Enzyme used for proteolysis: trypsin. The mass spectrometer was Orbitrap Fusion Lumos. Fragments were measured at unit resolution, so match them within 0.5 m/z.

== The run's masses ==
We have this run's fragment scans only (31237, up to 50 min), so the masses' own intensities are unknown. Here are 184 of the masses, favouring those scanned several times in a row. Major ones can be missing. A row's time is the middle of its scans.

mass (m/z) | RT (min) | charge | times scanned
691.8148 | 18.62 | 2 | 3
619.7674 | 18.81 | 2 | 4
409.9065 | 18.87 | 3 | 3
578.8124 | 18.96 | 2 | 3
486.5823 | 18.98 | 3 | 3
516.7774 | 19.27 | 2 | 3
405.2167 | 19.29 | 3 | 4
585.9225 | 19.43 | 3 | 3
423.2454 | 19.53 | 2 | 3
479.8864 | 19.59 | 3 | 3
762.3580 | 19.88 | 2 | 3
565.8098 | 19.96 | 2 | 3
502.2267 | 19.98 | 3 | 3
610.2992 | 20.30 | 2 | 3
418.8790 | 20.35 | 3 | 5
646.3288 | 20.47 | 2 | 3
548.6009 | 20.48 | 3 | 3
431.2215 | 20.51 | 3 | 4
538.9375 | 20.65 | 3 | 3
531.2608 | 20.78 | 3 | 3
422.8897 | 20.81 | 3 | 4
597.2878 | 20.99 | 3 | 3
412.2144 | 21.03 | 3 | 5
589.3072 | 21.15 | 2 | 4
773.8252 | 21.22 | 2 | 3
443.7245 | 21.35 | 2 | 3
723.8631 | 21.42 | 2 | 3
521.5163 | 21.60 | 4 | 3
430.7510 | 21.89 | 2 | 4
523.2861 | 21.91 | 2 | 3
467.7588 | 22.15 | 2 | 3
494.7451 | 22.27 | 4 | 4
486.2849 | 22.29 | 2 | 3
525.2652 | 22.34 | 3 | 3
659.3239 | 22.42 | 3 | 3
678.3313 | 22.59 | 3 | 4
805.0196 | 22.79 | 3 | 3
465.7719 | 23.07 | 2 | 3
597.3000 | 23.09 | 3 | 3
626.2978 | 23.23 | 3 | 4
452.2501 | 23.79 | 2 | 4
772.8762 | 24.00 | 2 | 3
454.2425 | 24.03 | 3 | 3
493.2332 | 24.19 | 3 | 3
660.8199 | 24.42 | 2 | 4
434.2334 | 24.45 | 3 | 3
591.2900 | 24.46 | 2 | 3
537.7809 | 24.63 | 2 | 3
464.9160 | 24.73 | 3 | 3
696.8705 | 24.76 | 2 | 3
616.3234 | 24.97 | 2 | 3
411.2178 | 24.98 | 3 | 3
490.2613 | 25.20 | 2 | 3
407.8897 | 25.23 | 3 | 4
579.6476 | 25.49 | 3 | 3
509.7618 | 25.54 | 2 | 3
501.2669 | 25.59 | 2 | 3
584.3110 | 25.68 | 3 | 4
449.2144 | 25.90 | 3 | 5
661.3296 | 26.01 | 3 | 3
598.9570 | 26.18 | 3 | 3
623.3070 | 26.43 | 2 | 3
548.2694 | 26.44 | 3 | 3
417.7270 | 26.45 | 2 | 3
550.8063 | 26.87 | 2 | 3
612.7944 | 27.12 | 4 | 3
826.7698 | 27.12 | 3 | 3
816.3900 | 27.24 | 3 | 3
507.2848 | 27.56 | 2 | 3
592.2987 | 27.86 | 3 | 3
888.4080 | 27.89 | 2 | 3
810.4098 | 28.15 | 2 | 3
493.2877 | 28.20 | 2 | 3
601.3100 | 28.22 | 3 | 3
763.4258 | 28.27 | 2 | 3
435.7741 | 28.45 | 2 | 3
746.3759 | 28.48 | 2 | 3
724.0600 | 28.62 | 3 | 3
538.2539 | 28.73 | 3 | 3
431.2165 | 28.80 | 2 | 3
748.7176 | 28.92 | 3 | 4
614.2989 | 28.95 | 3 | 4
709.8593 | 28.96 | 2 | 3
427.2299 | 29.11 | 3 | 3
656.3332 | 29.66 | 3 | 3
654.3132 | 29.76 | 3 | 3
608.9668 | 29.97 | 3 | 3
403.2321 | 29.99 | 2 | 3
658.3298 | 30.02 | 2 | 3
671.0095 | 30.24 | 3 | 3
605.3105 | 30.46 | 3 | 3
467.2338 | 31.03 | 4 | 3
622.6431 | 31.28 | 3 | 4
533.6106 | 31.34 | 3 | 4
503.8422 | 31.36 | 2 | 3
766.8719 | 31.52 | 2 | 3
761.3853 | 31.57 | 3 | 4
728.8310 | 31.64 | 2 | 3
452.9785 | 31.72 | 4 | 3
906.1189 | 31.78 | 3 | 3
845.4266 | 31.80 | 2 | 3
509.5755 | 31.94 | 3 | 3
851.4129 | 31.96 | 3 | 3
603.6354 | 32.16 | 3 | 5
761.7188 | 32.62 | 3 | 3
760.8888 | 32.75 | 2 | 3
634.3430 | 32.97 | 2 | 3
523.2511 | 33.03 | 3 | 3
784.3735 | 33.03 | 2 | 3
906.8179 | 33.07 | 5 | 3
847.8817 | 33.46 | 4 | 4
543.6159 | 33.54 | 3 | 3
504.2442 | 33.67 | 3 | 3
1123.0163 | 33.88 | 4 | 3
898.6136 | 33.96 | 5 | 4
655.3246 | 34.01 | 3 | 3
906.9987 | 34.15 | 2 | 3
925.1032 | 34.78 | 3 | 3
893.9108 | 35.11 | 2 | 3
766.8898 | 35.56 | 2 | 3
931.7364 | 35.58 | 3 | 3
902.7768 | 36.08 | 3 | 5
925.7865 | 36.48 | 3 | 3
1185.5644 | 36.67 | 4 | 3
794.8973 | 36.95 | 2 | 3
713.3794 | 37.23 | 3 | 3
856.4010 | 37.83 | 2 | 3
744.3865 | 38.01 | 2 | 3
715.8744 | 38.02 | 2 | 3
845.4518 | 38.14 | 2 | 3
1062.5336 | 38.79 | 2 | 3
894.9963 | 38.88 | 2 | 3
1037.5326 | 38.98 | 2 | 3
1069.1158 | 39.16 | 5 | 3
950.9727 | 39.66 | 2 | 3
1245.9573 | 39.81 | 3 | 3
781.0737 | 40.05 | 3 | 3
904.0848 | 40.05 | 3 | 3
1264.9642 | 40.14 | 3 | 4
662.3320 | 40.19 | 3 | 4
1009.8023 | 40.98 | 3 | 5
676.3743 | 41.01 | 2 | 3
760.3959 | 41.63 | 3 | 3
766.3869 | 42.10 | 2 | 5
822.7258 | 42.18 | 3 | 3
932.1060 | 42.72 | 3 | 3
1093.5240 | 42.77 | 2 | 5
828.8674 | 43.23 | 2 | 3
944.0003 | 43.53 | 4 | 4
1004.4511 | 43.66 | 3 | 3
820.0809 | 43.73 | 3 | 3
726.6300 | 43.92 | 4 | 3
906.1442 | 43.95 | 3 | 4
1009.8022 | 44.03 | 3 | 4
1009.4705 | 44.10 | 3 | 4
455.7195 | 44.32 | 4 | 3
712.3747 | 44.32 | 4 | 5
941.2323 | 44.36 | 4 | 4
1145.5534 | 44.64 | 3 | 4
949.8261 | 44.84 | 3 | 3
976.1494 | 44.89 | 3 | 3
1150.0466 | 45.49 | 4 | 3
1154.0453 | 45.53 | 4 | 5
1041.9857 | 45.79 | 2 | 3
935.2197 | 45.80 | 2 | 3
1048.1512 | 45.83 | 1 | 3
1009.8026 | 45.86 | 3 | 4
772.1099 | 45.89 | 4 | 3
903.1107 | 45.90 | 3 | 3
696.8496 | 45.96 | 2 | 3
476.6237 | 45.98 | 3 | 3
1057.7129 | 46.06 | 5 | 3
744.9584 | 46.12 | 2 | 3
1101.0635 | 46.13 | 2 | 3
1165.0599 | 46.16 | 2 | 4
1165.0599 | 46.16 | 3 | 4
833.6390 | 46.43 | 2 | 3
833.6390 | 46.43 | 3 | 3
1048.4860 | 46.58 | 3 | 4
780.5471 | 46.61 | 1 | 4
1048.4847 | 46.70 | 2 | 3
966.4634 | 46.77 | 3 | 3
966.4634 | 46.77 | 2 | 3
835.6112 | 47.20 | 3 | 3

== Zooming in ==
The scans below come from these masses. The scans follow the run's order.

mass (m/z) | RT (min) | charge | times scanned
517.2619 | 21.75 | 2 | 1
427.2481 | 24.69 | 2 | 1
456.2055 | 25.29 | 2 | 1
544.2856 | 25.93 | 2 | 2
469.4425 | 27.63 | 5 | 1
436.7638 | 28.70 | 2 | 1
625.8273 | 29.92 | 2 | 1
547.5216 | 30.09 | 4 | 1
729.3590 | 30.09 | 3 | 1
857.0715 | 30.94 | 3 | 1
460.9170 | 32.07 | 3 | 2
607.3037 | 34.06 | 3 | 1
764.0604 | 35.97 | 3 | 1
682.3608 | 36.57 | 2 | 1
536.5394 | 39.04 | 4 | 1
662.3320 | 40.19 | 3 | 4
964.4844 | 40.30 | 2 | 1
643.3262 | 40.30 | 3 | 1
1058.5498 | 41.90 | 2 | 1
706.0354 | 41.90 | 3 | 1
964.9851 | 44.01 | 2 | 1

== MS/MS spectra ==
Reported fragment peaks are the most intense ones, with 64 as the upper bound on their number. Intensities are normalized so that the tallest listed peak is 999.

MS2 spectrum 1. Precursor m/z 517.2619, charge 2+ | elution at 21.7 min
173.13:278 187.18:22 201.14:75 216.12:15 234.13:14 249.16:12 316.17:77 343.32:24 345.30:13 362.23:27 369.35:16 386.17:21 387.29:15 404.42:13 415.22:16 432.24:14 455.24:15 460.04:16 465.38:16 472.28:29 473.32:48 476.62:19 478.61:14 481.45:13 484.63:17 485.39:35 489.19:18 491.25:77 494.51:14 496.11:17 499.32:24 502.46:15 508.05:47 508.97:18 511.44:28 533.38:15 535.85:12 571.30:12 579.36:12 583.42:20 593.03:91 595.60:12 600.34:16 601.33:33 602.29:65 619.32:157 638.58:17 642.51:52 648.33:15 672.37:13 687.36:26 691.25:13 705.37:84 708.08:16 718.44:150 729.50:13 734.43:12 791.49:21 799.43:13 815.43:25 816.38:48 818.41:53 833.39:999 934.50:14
Best candidate: SIDVQEQSK
Estimated confidence: firm
Ions assigned:
y7: 833.39
a2: 173.13
y5: 619.32
y6: 718.44
b3: 316.17
y4: 491.25
b2: 201.14
y5-NH3: 602.29
y7-NH3: 816.38
y4-H2O: 473.32
y5-H2O: 601.33
y3: 362.23
y7-H2O: 815.43

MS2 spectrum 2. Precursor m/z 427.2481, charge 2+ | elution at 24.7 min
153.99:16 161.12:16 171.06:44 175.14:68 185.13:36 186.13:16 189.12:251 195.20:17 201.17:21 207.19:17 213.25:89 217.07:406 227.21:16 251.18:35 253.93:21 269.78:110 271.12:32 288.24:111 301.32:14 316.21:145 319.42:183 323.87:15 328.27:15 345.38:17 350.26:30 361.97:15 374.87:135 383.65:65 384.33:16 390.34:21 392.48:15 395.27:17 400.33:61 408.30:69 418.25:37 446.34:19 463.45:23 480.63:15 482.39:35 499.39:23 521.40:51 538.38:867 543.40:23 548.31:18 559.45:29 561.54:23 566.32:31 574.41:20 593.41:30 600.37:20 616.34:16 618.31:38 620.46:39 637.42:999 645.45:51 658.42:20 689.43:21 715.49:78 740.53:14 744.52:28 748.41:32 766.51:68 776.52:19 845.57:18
Best candidate: SEVLHIR
Estimated confidence: firm
Ions assigned:
y5: 637.42
y4: 538.38
b2: 217.07
a2: 189.12
y5++: 319.42
b3: 316.21
y6-H2O++: 374.87
y2: 288.24
y4++: 269.78
y3-NH3: 408.30
y1: 175.14
y6: 766.51
y4-NH3: 521.40
y5-NH3: 620.46
parent-H2O++: 418.25
y6-H2O: 748.41
y2-NH3: 271.12
b5: 566.32

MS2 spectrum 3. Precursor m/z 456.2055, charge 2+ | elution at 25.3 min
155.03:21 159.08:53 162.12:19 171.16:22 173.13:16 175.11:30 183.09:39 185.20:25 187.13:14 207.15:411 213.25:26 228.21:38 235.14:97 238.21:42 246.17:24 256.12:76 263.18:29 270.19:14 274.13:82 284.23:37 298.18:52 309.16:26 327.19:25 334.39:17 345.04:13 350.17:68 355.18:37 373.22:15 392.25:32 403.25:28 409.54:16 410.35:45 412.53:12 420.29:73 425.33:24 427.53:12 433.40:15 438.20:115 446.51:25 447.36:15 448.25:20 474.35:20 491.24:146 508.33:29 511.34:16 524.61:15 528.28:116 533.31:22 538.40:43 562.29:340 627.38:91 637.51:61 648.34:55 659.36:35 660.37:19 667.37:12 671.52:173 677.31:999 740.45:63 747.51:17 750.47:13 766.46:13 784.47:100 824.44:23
Best candidate: SFDAANMR
Estimated confidence: firm
Ions assigned:
y6: 677.31
a2: 207.15
y5: 562.29
y4: 491.24
b2: 235.14
y3: 420.29
b3: 350.17
y6-H2O: 659.36
y1: 175.11
y4++: 246.17
y7: 824.44

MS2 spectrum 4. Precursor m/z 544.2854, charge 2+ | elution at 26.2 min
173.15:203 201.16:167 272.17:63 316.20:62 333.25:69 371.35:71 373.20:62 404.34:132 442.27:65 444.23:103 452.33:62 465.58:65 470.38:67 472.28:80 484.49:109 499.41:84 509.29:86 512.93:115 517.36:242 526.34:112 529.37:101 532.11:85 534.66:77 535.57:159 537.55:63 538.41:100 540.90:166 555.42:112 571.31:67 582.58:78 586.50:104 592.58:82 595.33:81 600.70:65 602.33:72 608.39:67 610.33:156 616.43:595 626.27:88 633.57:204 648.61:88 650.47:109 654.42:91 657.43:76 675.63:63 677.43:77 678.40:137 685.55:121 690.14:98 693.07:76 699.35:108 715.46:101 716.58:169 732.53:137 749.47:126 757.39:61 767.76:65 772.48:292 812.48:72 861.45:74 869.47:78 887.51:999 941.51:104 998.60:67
Best candidate: AEDGVVLAADK
Estimated confidence: firm
Ions assigned:
y9: 887.51
y6: 616.43
y8: 772.48
y5: 517.36
a2: 173.15
b2: 201.16
parent-H2O++: 535.57
y4: 404.34
b10: 941.51
a5 or y9++: 444.23
y7: 715.46
b5: 472.28
y9-H2O: 869.47
y3: 333.25
b6: 571.31
y10-H2O: 998.60
b4: 373.20

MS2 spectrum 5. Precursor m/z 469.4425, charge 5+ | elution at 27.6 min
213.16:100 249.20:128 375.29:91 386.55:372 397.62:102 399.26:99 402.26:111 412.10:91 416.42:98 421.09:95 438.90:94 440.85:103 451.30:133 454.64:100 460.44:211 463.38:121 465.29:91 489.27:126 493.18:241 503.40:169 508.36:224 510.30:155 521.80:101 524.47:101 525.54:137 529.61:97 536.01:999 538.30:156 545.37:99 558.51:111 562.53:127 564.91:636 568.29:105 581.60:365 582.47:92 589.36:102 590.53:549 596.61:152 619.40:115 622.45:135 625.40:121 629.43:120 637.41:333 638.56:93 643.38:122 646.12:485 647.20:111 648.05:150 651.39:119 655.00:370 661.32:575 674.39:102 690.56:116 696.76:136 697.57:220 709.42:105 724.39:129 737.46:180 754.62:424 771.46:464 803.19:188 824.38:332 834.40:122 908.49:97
Best candidate: MVSGYLSPDVDKAAHPEELRK at M+1
Estimated confidence: firm
Ions assigned:
y14+++: 536.01
y15+++: 564.91
y6: 771.46
y13++: 754.62
y6++: 386.55
y14++: 803.19
b5: 538.30
b10++: 525.54
b6: 651.39
y5: 674.39
b2-H2O: 213.16
y4: 545.37
y3-NH3: 399.26
y3: 416.42
y7: 908.49
b4: 375.29

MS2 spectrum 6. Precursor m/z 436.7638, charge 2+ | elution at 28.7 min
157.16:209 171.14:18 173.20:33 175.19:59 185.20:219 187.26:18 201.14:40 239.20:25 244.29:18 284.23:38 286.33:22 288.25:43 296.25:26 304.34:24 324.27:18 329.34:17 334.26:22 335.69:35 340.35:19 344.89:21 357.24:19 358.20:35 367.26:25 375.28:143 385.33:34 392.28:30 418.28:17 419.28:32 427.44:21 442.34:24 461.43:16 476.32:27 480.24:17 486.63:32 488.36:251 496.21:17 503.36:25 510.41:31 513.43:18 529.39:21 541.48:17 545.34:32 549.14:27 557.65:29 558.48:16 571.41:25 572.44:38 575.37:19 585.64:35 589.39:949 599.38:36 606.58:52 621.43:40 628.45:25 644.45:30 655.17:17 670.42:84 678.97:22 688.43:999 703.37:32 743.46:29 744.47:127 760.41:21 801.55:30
Best candidate: ALVTLAER
Estimated confidence: firm
Ions assigned:
y6: 688.43
y5: 589.39
y4: 488.36
b2: 185.20
a2 or y1-H2O: 157.16
y3: 375.28
y6-H2O: 670.42
y1: 175.19
y5-NH3: 572.44
b3: 284.23
y3-NH3: 358.20
b4: 385.33
y7: 801.55
y5-H2O: 571.41
b4-H2O: 367.26
y2: 304.34

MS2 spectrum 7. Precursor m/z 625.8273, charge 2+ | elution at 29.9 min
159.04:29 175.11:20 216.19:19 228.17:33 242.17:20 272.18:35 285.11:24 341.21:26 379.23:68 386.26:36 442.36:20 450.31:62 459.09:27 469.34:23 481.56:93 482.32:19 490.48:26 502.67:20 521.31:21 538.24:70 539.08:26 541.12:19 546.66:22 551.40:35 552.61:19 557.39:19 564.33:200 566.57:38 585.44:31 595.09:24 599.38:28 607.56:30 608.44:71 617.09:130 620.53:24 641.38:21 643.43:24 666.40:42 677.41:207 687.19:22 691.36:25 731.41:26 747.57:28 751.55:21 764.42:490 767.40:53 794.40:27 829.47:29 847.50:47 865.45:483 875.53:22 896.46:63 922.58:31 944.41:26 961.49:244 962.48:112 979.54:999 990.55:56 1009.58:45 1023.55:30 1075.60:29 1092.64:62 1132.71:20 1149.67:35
Best candidate: TGINTSLNAGFR
Estimated confidence: firm
Ions assigned:
y9: 979.54
y7: 764.42
y8: 865.45
y9-H2O: 961.49
y6: 677.41
y5: 564.33
parent-H2O++: 617.09
y9-H2O++: 481.56
y3: 379.23
y4: 450.31
y10: 1092.64
y8-H2O: 847.50
b4: 386.26
y11: 1149.67
b3: 272.18
b2: 159.04
y10-NH3: 1075.60
b5-H2O: 469.34
y11-NH3: 1132.71
y1: 175.11
b6-NH3: 557.39

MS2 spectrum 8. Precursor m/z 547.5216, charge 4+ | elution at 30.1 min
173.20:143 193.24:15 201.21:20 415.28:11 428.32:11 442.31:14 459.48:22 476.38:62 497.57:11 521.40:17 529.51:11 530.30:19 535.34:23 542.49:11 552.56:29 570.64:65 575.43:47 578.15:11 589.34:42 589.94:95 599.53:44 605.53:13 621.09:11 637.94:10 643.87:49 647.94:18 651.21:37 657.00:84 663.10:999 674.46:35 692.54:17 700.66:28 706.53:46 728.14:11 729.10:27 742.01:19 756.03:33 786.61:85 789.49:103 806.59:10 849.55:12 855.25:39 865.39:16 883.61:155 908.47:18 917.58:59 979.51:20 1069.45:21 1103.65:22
Best candidate: SIGYGHDESHWKDVVSTLR at M+1
Estimated confidence: firm
Ions assigned:
y17+++: 663.10
y15++: 883.61
a2: 173.20
y7: 789.49
y13++: 786.61
y17-H2O+++ or y17-NH3+++: 657.00
y4: 476.38
y8: 917.58
y16+++: 643.87
y5: 575.43
y15+++: 589.34
y14++: 855.25
y6: 674.46
y9++: 552.56
y18+++: 700.66
y12++: 729.10
y9: 1103.65

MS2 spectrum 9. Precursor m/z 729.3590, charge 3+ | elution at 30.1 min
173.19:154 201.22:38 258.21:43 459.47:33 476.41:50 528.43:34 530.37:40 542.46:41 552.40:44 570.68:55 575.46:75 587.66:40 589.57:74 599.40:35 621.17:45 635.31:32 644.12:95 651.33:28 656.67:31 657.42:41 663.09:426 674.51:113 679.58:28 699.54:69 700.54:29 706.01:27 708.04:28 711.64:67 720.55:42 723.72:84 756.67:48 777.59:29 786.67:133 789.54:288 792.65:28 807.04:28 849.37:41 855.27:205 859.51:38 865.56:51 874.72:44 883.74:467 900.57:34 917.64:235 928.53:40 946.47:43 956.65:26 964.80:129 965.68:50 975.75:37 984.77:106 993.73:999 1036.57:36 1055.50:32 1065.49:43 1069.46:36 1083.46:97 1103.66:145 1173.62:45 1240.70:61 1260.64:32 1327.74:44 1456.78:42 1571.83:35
Best candidate: SIGYGHDESHWKDVVSTLR
Estimated confidence: firm
Ions assigned:
y17++: 993.73
y15++: 883.74
y17+++: 663.09
y7: 789.54
y8: 917.64
y14++: 855.27
a2: 173.19
y9: 1103.66
y13++: 786.67
y16++: 964.80
y6: 674.51
y17-H2O++: 984.77
b10: 1083.46
y16+++: 644.12
parent-H2O+++: 723.72
y5: 575.46
b12++: 699.54
y10: 1240.70
y4: 476.41
y10++: 621.17
y11: 1327.74
y9++: 552.40
b9: 946.47
b10-H2O: 1065.49
b3: 258.21
y12: 1456.78
b10++: 542.46
b9-H2O: 928.53
b8: 859.51
b2: 201.22
y13: 1571.83
y8-NH3: 900.57
b11++: 635.31
y13-H2O++: 777.59

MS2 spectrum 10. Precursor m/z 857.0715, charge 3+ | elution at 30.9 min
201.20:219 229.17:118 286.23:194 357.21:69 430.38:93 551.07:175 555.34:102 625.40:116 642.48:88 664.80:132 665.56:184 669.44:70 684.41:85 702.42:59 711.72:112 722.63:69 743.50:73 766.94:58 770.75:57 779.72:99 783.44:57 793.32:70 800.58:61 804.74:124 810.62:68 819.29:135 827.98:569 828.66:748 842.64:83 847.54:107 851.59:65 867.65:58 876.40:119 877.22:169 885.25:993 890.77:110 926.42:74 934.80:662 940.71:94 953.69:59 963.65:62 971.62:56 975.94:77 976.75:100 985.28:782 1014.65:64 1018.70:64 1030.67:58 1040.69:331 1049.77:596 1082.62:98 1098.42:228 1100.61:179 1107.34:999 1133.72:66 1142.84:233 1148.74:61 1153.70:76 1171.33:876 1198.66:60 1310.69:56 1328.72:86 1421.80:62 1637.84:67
Best candidate: DLGADETVNPNDLDEETVPDRVR
Estimated confidence: firm
Ions assigned:
y19++: 1107.34
y15++: 885.25
y21++: 1171.33
y17++: 985.28
y16++: 934.80
y18++: 1049.77
y14++: 827.98
y18-H2O++: 1040.69
y20++: 1142.84
a2: 201.20
b3: 286.23
y9: 1100.61
y9++: 551.07
y11++: 664.80
y15-H2O++ or y15-NH3++: 876.40
b2: 229.17
y5-NH3: 625.40
y13++: 779.72
y9-H2O: 1082.62
y3: 430.38
y5: 642.48
y11: 1328.72
b7-H2O: 684.41
y7: 842.64
y17-H2O++: 975.94
y12++: 722.63
b4: 357.21
y14-NH3: 1637.84
y20-H2O++: 1133.72
b21++: 1148.74
b7: 702.42
y8-H2O: 953.69
b8-H2O: 783.44
y8: 971.62
y11-H2O: 1310.69

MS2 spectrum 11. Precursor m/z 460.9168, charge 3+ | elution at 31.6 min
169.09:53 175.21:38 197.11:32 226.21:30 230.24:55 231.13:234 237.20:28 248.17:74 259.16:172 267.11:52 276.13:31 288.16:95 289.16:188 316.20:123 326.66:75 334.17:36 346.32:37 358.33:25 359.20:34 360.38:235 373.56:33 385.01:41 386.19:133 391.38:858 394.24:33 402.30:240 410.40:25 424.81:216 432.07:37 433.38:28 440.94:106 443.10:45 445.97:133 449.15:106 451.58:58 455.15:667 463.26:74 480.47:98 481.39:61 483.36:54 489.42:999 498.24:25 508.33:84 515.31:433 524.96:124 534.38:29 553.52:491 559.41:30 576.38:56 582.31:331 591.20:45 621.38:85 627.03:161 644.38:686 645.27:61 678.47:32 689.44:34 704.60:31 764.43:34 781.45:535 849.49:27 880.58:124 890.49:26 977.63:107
Best candidate: QFGAPVHELLGGR
Estimated confidence: firm
Ions assigned:
y9++: 489.42
y7++: 391.38
y6: 644.38
parent-H2O+++: 455.15
y7: 781.45
y11++: 553.52
y5: 515.31
b6-H2O: 582.31
y4: 402.30
b7-H2O++: 360.38
b8-H2O++: 424.81
y3: 289.16
b2-NH3: 259.16
y12++: 627.03
b4-H2O: 386.19
y10++: 524.96
y8: 880.58
b3-NH3: 316.20
y9: 977.63
y8++: 440.94
y9-H2O++: 480.47
a2: 248.17
y6 isotope: 645.27
y1: 175.21
y7-NH3: 764.43
b2: 276.13

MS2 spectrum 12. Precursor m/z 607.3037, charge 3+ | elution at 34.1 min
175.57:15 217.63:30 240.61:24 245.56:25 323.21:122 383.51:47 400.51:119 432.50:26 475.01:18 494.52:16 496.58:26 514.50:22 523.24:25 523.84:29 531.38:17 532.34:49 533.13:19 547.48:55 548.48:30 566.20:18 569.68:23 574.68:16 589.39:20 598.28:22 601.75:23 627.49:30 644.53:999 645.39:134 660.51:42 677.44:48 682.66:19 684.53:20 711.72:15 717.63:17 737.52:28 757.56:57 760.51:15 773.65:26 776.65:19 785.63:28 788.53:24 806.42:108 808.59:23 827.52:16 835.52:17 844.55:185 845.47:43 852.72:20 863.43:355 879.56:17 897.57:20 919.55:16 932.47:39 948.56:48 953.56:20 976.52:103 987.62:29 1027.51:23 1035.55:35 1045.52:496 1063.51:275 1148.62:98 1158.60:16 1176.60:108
Best candidate: ERFDEEGISIPFPQR
Estimated confidence: firm
Ions assigned:
y5: 644.53
b9-H2O: 1045.52
b7: 863.43
b9: 1063.51
y7: 844.55
y5 isotope: 645.39
y3: 400.51
b6: 806.42
b10: 1176.60
b8: 976.52
a10: 1148.62
y6: 757.56
y4: 547.48
b9++: 532.34
b5: 677.44
y5-NH3: 627.49
b7++: 432.50
b6-H2O: 788.53

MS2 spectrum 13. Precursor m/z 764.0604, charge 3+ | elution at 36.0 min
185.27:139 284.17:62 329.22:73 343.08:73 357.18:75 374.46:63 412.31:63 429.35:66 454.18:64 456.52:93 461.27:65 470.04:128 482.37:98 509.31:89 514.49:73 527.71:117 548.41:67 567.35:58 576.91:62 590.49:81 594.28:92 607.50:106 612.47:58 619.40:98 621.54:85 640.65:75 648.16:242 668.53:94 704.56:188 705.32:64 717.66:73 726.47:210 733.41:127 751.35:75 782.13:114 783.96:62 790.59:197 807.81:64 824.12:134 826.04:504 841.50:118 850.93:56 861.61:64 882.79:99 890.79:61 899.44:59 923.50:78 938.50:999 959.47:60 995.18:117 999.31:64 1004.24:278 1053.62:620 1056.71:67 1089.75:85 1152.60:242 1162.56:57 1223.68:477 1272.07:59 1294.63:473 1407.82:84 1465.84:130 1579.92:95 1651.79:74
Best candidate: IAVENIADGLAAVDPDHEATIR
Estimated confidence: firm
Ions assigned:
y8: 938.50
y9 or y20++: 1053.62
y16++: 826.04
y11: 1223.68
y12: 1294.63
y19++: 1004.24
y10: 1152.60
y12++: 648.16
y6: 726.47
y15++: 790.59
y13++: 704.56
b2: 185.27
y8++ or y13+++: 470.04
y7: 841.50
y19-H2O++: 995.18
y15+++ or y9++: 527.71
y17++: 882.79
b13++: 619.40
y15: 1579.92
b5-H2O: 509.31
y13: 1407.82
b6: 640.65
y10++: 576.91
b3: 284.17

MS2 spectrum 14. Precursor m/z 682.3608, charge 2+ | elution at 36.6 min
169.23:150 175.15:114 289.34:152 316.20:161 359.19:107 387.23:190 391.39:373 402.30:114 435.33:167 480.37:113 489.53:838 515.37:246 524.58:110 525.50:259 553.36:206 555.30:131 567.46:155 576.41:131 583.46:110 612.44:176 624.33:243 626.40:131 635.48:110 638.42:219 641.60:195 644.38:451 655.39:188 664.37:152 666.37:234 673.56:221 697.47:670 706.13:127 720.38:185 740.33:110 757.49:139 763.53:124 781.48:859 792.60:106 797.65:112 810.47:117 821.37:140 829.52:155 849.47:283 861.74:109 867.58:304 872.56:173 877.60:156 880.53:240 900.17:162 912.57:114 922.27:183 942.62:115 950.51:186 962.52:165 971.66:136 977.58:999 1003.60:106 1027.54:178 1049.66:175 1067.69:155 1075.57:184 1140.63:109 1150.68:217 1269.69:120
Relative to scan 11, the neutral mass is about 17.02 Da lighter. Recurring here: that scan's y5, y6, y7, y7++, y8, y9, y9++ and y11++.
Best candidate: (-17.03)-QFGAPVHELLGGR
Estimated confidence: firm
Ions assigned:
y9: 977.58
y7: 781.48
y9++: 489.53
y6: 644.38
y7++: 391.39
b8: 849.47
y5: 515.37
y8: 880.53
parent-H2O++: 673.56
y11++: 553.36
b4: 387.23
b7: 720.38
b10: 1075.57
b9: 962.52
b3: 316.20
a6: 555.30
y6-H2O: 626.40
y4: 402.30
y1: 175.15
b6: 583.46
a4: 359.19

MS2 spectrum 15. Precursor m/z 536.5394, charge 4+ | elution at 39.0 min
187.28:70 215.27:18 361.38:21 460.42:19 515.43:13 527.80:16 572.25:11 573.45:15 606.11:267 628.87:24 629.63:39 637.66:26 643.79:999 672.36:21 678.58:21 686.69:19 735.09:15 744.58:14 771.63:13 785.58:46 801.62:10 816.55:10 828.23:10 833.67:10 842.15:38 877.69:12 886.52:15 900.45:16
Best candidate: DVIGRDDDLDRLWLVVSR at M+1
Estimated confidence: firm
Ions assigned:
y16+++: 643.79
y15+++: 606.11
a2: 187.28
b13++: 785.58
b14++: 842.15
y10++: 628.87
y3: 361.38
b2: 215.27
b8: 886.52

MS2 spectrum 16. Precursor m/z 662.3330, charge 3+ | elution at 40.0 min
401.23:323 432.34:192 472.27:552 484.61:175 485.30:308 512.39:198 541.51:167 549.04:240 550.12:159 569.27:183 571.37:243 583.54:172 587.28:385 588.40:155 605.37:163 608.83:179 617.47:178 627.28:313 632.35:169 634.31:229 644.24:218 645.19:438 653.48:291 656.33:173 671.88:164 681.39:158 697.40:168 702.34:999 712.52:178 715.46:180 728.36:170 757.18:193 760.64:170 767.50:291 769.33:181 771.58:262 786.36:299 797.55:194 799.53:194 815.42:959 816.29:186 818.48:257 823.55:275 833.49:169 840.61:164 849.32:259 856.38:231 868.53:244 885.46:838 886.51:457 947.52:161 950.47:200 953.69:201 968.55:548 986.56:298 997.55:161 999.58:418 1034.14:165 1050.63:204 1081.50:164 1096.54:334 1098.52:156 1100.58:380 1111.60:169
Best candidate: ADTIQE(+57.02)AVTLALDDAPER
Estimated confidence: tentative
Lower-ranked matches: AD(+57.02)TIQEAVTLALDDAPER (speculative); (+57.02)-ADTIQEAVTLALDDAPER (speculative)
Ions assigned, taking the likeliest candidate:
y6: 702.34
y7: 815.42
b8: 885.46
y4: 472.27
y9: 999.58
y5: 587.28
y10: 1100.58
y3 or b4: 401.23
b7: 786.36
b9: 986.56
y7 isotope: 816.29
y5-H2O: 569.27
b7-NH3: 769.33
y5 isotope: 588.40

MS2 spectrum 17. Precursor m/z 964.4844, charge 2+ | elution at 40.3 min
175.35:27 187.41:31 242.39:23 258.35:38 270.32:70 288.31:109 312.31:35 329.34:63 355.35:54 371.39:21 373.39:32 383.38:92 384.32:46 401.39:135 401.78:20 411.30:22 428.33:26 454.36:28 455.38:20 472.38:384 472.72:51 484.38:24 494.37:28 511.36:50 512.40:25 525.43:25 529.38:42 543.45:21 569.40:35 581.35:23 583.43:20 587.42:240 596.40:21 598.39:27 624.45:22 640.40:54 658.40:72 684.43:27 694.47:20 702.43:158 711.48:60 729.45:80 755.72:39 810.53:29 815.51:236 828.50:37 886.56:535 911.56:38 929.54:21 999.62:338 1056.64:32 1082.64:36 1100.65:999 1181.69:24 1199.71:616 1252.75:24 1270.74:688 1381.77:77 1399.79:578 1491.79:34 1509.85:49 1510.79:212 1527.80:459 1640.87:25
Best candidate: ADTIQEAVTLALDDAPER
Estimated confidence: firm
Ions assigned:
y10: 1100.65
y12: 1270.74
y11: 1199.71
y13: 1399.79
y8: 886.56
y14: 1527.80
y4: 472.38
y9: 999.62
y5: 587.42
y7: 815.51
b15-NH3: 1510.79
y6: 702.43
y3 or b4: 401.39
b3: 288.31
b4-H2O or y3-H2O: 383.38
b7: 729.45
y13-H2O: 1381.77
b6: 658.40
b3-H2O: 270.32
b7-H2O: 711.48
b6-H2O: 640.40
b5-H2O: 511.36
b5: 529.38
b9-H2O: 911.56
b8: 828.50
y10-H2O: 1082.64
y5-H2O: 569.40
a4: 373.39
b8-H2O: 810.53
y4-H2O: 454.36
y1: 175.35
y6-H2O: 684.43
y15: 1640.87
y11-H2O: 1181.69
y12-H2O: 1252.75
b9: 929.54

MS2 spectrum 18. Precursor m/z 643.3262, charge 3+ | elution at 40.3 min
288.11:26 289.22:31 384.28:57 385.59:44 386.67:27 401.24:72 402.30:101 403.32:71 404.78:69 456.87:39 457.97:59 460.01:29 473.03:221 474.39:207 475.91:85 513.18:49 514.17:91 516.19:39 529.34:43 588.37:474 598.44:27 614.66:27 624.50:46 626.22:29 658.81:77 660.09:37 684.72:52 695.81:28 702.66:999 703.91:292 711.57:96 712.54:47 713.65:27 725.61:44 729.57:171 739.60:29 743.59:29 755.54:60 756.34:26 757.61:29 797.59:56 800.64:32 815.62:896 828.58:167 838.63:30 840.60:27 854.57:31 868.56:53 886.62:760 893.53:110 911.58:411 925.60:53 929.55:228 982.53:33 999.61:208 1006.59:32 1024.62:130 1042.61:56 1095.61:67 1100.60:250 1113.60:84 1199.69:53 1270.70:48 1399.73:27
The same neutral mass as scan 17, at another charge and at about the same time. Recurring here: that scan's y6, y7, y8, y9, y10, y11, y12 and y13.
Best candidate: ADTIQEAVTLALDDAPER
Estimated confidence: firm
Ions assigned:
y6: 702.66
y7: 815.62
y8: 886.62
b9-H2O: 911.58
y10: 1100.60
b9: 929.55
y9: 999.61
b7: 729.57
b8: 828.58
b10-H2O: 1024.62
b7-H2O: 711.57
b11: 1113.60
b11-H2O: 1095.61
b10: 1042.61
y11: 1199.69
y12: 1270.70
b7-H2O isotope: 712.54
b5: 529.34
y13: 1399.73
b3: 288.11

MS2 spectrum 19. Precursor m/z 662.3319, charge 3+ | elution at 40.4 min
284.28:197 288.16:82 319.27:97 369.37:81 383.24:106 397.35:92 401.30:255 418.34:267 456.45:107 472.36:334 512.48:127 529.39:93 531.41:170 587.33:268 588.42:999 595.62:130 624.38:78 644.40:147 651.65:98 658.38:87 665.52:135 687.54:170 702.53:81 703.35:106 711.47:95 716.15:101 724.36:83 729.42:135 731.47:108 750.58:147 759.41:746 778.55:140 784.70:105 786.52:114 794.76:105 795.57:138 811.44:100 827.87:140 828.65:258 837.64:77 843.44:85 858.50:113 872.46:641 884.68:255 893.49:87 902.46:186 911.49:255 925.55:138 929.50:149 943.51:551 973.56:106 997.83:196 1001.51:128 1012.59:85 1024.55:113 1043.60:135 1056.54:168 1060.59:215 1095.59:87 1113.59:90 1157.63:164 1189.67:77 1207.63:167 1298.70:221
Best candidate: ADTIQEAVTLALD(+57.02)DAPER
Estimated confidence: tentative
Lower-ranked matches: ADTIQEAVTLALDD(+57.02)APER (speculative)
Ions assigned, taking the likeliest candidate:
y6: 759.41
y7: 872.46
y8: 943.51
y4: 472.36
y5: 587.33
b9-H2O: 911.49
y3 or b4: 401.30
y9: 1056.54
y10: 1157.63
b9: 929.50
y8-H2O: 925.55
b7: 729.42
b10-H2O: 1024.55
b9-H2O++: 456.45
b4-H2O or y3-H2O: 383.24
b8-NH3: 811.44
b11: 1113.59
b6: 658.38
b11-H2O: 1095.59
b3: 288.16

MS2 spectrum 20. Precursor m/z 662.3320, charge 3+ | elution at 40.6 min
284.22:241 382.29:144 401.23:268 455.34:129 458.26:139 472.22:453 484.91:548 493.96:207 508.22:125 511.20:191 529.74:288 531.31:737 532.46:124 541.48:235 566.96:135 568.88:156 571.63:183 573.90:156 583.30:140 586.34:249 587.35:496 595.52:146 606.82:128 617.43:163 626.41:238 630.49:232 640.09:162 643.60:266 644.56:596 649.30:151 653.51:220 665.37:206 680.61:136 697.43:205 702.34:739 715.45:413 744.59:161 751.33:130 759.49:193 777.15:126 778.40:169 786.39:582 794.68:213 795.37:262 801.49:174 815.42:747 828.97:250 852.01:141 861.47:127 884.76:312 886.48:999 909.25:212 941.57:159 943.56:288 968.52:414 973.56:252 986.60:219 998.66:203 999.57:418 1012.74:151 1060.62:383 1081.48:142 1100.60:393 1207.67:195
Against scan 18, this peptide measures about 57.02 Da heavier. The peaks in common include scan 18's y6, y7, y8, y9 and y10. Moved by the same mass: that scan's b5 to 586.34, b7 to 786.39, b9 to 986.60.
Best candidate: (+57.02)-ADTIQEAVTLALDDAPER
Estimated confidence: tentative
Lower-ranked matches: AD(+57.02)TIQEAVTLALDDAPER (speculative)
Ions assigned, taking the likeliest candidate:
y8: 886.48
y7: 815.42
y6: 702.34
b7: 786.39
b9-H2O++: 484.91
y5: 587.35
y4: 472.22
y9: 999.57
b9-H2O: 968.52
b6: 715.45
y10: 1100.60
y3: 401.23
b5: 586.34
b10-H2O++: 541.48
b9: 986.60
b9++: 493.96
b6-H2O: 697.43
b4: 458.26

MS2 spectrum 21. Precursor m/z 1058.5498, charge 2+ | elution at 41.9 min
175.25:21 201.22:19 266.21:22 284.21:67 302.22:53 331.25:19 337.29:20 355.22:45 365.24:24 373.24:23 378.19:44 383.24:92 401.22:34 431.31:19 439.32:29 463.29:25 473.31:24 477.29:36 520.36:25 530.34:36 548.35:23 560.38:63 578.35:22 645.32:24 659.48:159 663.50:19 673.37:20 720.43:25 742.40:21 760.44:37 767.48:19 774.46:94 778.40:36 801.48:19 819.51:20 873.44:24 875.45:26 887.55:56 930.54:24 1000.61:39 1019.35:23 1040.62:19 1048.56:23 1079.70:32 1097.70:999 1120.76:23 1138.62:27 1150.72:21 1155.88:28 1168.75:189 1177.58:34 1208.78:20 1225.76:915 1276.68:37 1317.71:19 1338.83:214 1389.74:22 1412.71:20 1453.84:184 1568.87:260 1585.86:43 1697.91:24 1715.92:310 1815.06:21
Best candidate: EATVFDDIGAPLLDVSAAGVR
Estimated confidence: firm
Ions assigned:
y11: 1097.70
y13: 1225.76
y17: 1715.92
y16: 1568.87
y14: 1338.83
y12: 1168.75
y15: 1453.84
y7: 659.48
y8: 774.46
b4-H2O: 383.24
b3-H2O: 284.21
y6: 560.38
y9: 887.55
b3: 302.22
y10: 1000.61
b7-H2O: 760.44
b5-H2O: 530.34
b7: 778.40
b4: 401.22
y11-H2O: 1079.70
a5: 520.36
y5: 473.31
b8-H2O: 873.44
b6-H2O: 645.32
b9-H2O: 930.54
b5: 548.35
a4: 373.24
y1: 175.25
y18: 1815.06
y12-H2O: 1150.72
y13-NH3: 1208.78
b2: 201.22
y3: 331.25

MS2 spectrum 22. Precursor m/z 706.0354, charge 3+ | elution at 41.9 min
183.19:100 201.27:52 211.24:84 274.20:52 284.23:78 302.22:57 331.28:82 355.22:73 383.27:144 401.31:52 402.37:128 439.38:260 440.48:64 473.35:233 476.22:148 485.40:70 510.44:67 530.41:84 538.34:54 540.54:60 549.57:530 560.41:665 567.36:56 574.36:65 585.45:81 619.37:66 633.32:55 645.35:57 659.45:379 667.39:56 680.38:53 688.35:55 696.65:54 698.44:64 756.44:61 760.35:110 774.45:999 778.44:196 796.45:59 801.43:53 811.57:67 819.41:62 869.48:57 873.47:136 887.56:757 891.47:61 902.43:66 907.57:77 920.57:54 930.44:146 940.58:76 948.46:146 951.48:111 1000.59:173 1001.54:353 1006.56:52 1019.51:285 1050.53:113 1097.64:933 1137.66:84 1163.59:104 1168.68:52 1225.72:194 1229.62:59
Same neutral mass as scan 21, in a different charge state and at about the same time. Shared peaks include that scan's y6, y7, y8, y9, y10, y11, y12 and y13.
Best candidate: EATVFDDIGAPLLDVSAAGVR
Estimated confidence: firm
Ions assigned:
y8: 774.45
y11: 1097.64
y9: 887.56
y6: 560.41
y11++: 549.57
y7: 659.45
b10-H2O: 1001.54
b10: 1019.51
y5: 473.35
b7: 778.44
y13: 1225.72
y10: 1000.59
b9-H2O: 930.44
b9: 948.46
b4-H2O: 383.27
b8-H2O: 873.47
y4: 402.37
b7-H2O: 760.35
b2-H2O: 183.19
b5-H2O: 530.41
y3: 331.28
b3-H2O: 284.23
b10++: 510.44
b8: 891.47
y8-H2O: 756.44
b12: 1229.62
b6-H2O: 645.35
y9-H2O: 869.48
b3: 302.22
y12: 1168.68
b4: 401.31

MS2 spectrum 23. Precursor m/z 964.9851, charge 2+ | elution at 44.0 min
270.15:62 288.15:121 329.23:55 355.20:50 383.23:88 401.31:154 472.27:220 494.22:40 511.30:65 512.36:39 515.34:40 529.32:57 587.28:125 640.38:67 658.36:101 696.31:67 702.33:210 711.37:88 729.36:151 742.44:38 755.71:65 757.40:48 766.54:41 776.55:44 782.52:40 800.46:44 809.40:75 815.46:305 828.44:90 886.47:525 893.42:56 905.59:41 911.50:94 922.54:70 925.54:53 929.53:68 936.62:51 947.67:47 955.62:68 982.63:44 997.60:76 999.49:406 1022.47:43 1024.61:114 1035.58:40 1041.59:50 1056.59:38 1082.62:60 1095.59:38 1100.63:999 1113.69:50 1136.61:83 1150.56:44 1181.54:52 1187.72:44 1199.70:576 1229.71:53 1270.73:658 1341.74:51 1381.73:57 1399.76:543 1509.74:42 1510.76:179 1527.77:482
Best candidate: ADTIQEAVTLALDDAPER at M+1
Estimated confidence: firm
Ions assigned:
y10: 1100.63
y12: 1270.73
y11: 1199.70
y13: 1399.76
y8: 886.47
y14: 1527.77
y9: 999.49
y7: 815.46
y4: 472.27
y6: 702.33
b15-NH3 or y14-NH3: 1510.76
y3 or b4: 401.31
b7: 729.36
y5: 587.28
b3: 288.15
b10-H2O: 1024.61
b6: 658.36
b9-H2O: 911.50
b8: 828.44
b7-H2O: 711.37
b4-H2O or y3-H2O: 383.23
b9: 929.53
parent-H2O++: 955.62
b6-H2O: 640.38
b5-H2O: 511.30
b3-H2O: 270.15
y10-H2O: 1082.62
b5: 529.32
y13-H2O: 1381.73
b13: 1341.74
b11: 1113.69
a8: 800.46
b11-H2O: 1095.59

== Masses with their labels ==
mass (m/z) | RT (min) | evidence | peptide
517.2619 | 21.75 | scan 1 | SIDVQEQSK
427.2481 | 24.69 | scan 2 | SEVLHIR
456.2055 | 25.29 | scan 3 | SFDAANMR
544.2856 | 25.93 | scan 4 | AEDGVVLAADK
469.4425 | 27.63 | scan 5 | MVSGYLSPDVDKAAHPEELRK at M+1
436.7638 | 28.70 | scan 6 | ALVTLAER
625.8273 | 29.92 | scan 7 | TGINTSLNAGFR
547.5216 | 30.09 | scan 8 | SIGYGHDESHWKDVVSTLR at M+1
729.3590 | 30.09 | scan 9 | SIGYGHDESHWKDVVSTLR
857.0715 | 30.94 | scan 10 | DLGADETVNPNDLDEETVPDRVR
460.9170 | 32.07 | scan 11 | QFGAPVHELLGGR
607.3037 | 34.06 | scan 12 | ERFDEEGISIPFPQR
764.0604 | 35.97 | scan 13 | IAVENIADGLAAVDPDHEATIR
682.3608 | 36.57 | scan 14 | (-17.03)-QFGAPVHELLGGR
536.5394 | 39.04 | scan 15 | DVIGRDDDLDRLWLVVSR at M+1
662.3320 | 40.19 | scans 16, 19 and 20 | (+57.02)-ADTIQEAVTLALDDAPER (uncertain)
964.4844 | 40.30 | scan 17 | ADTIQEAVTLALDDAPER
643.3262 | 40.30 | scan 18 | ADTIQEAVTLALDDAPER
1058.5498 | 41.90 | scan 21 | EATVFDDIGAPLLDVSAAGVR
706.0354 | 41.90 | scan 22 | EATVFDDIGAPLLDVSAAGVR
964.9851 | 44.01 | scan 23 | ADTIQEAVTLALDDAPER at M+1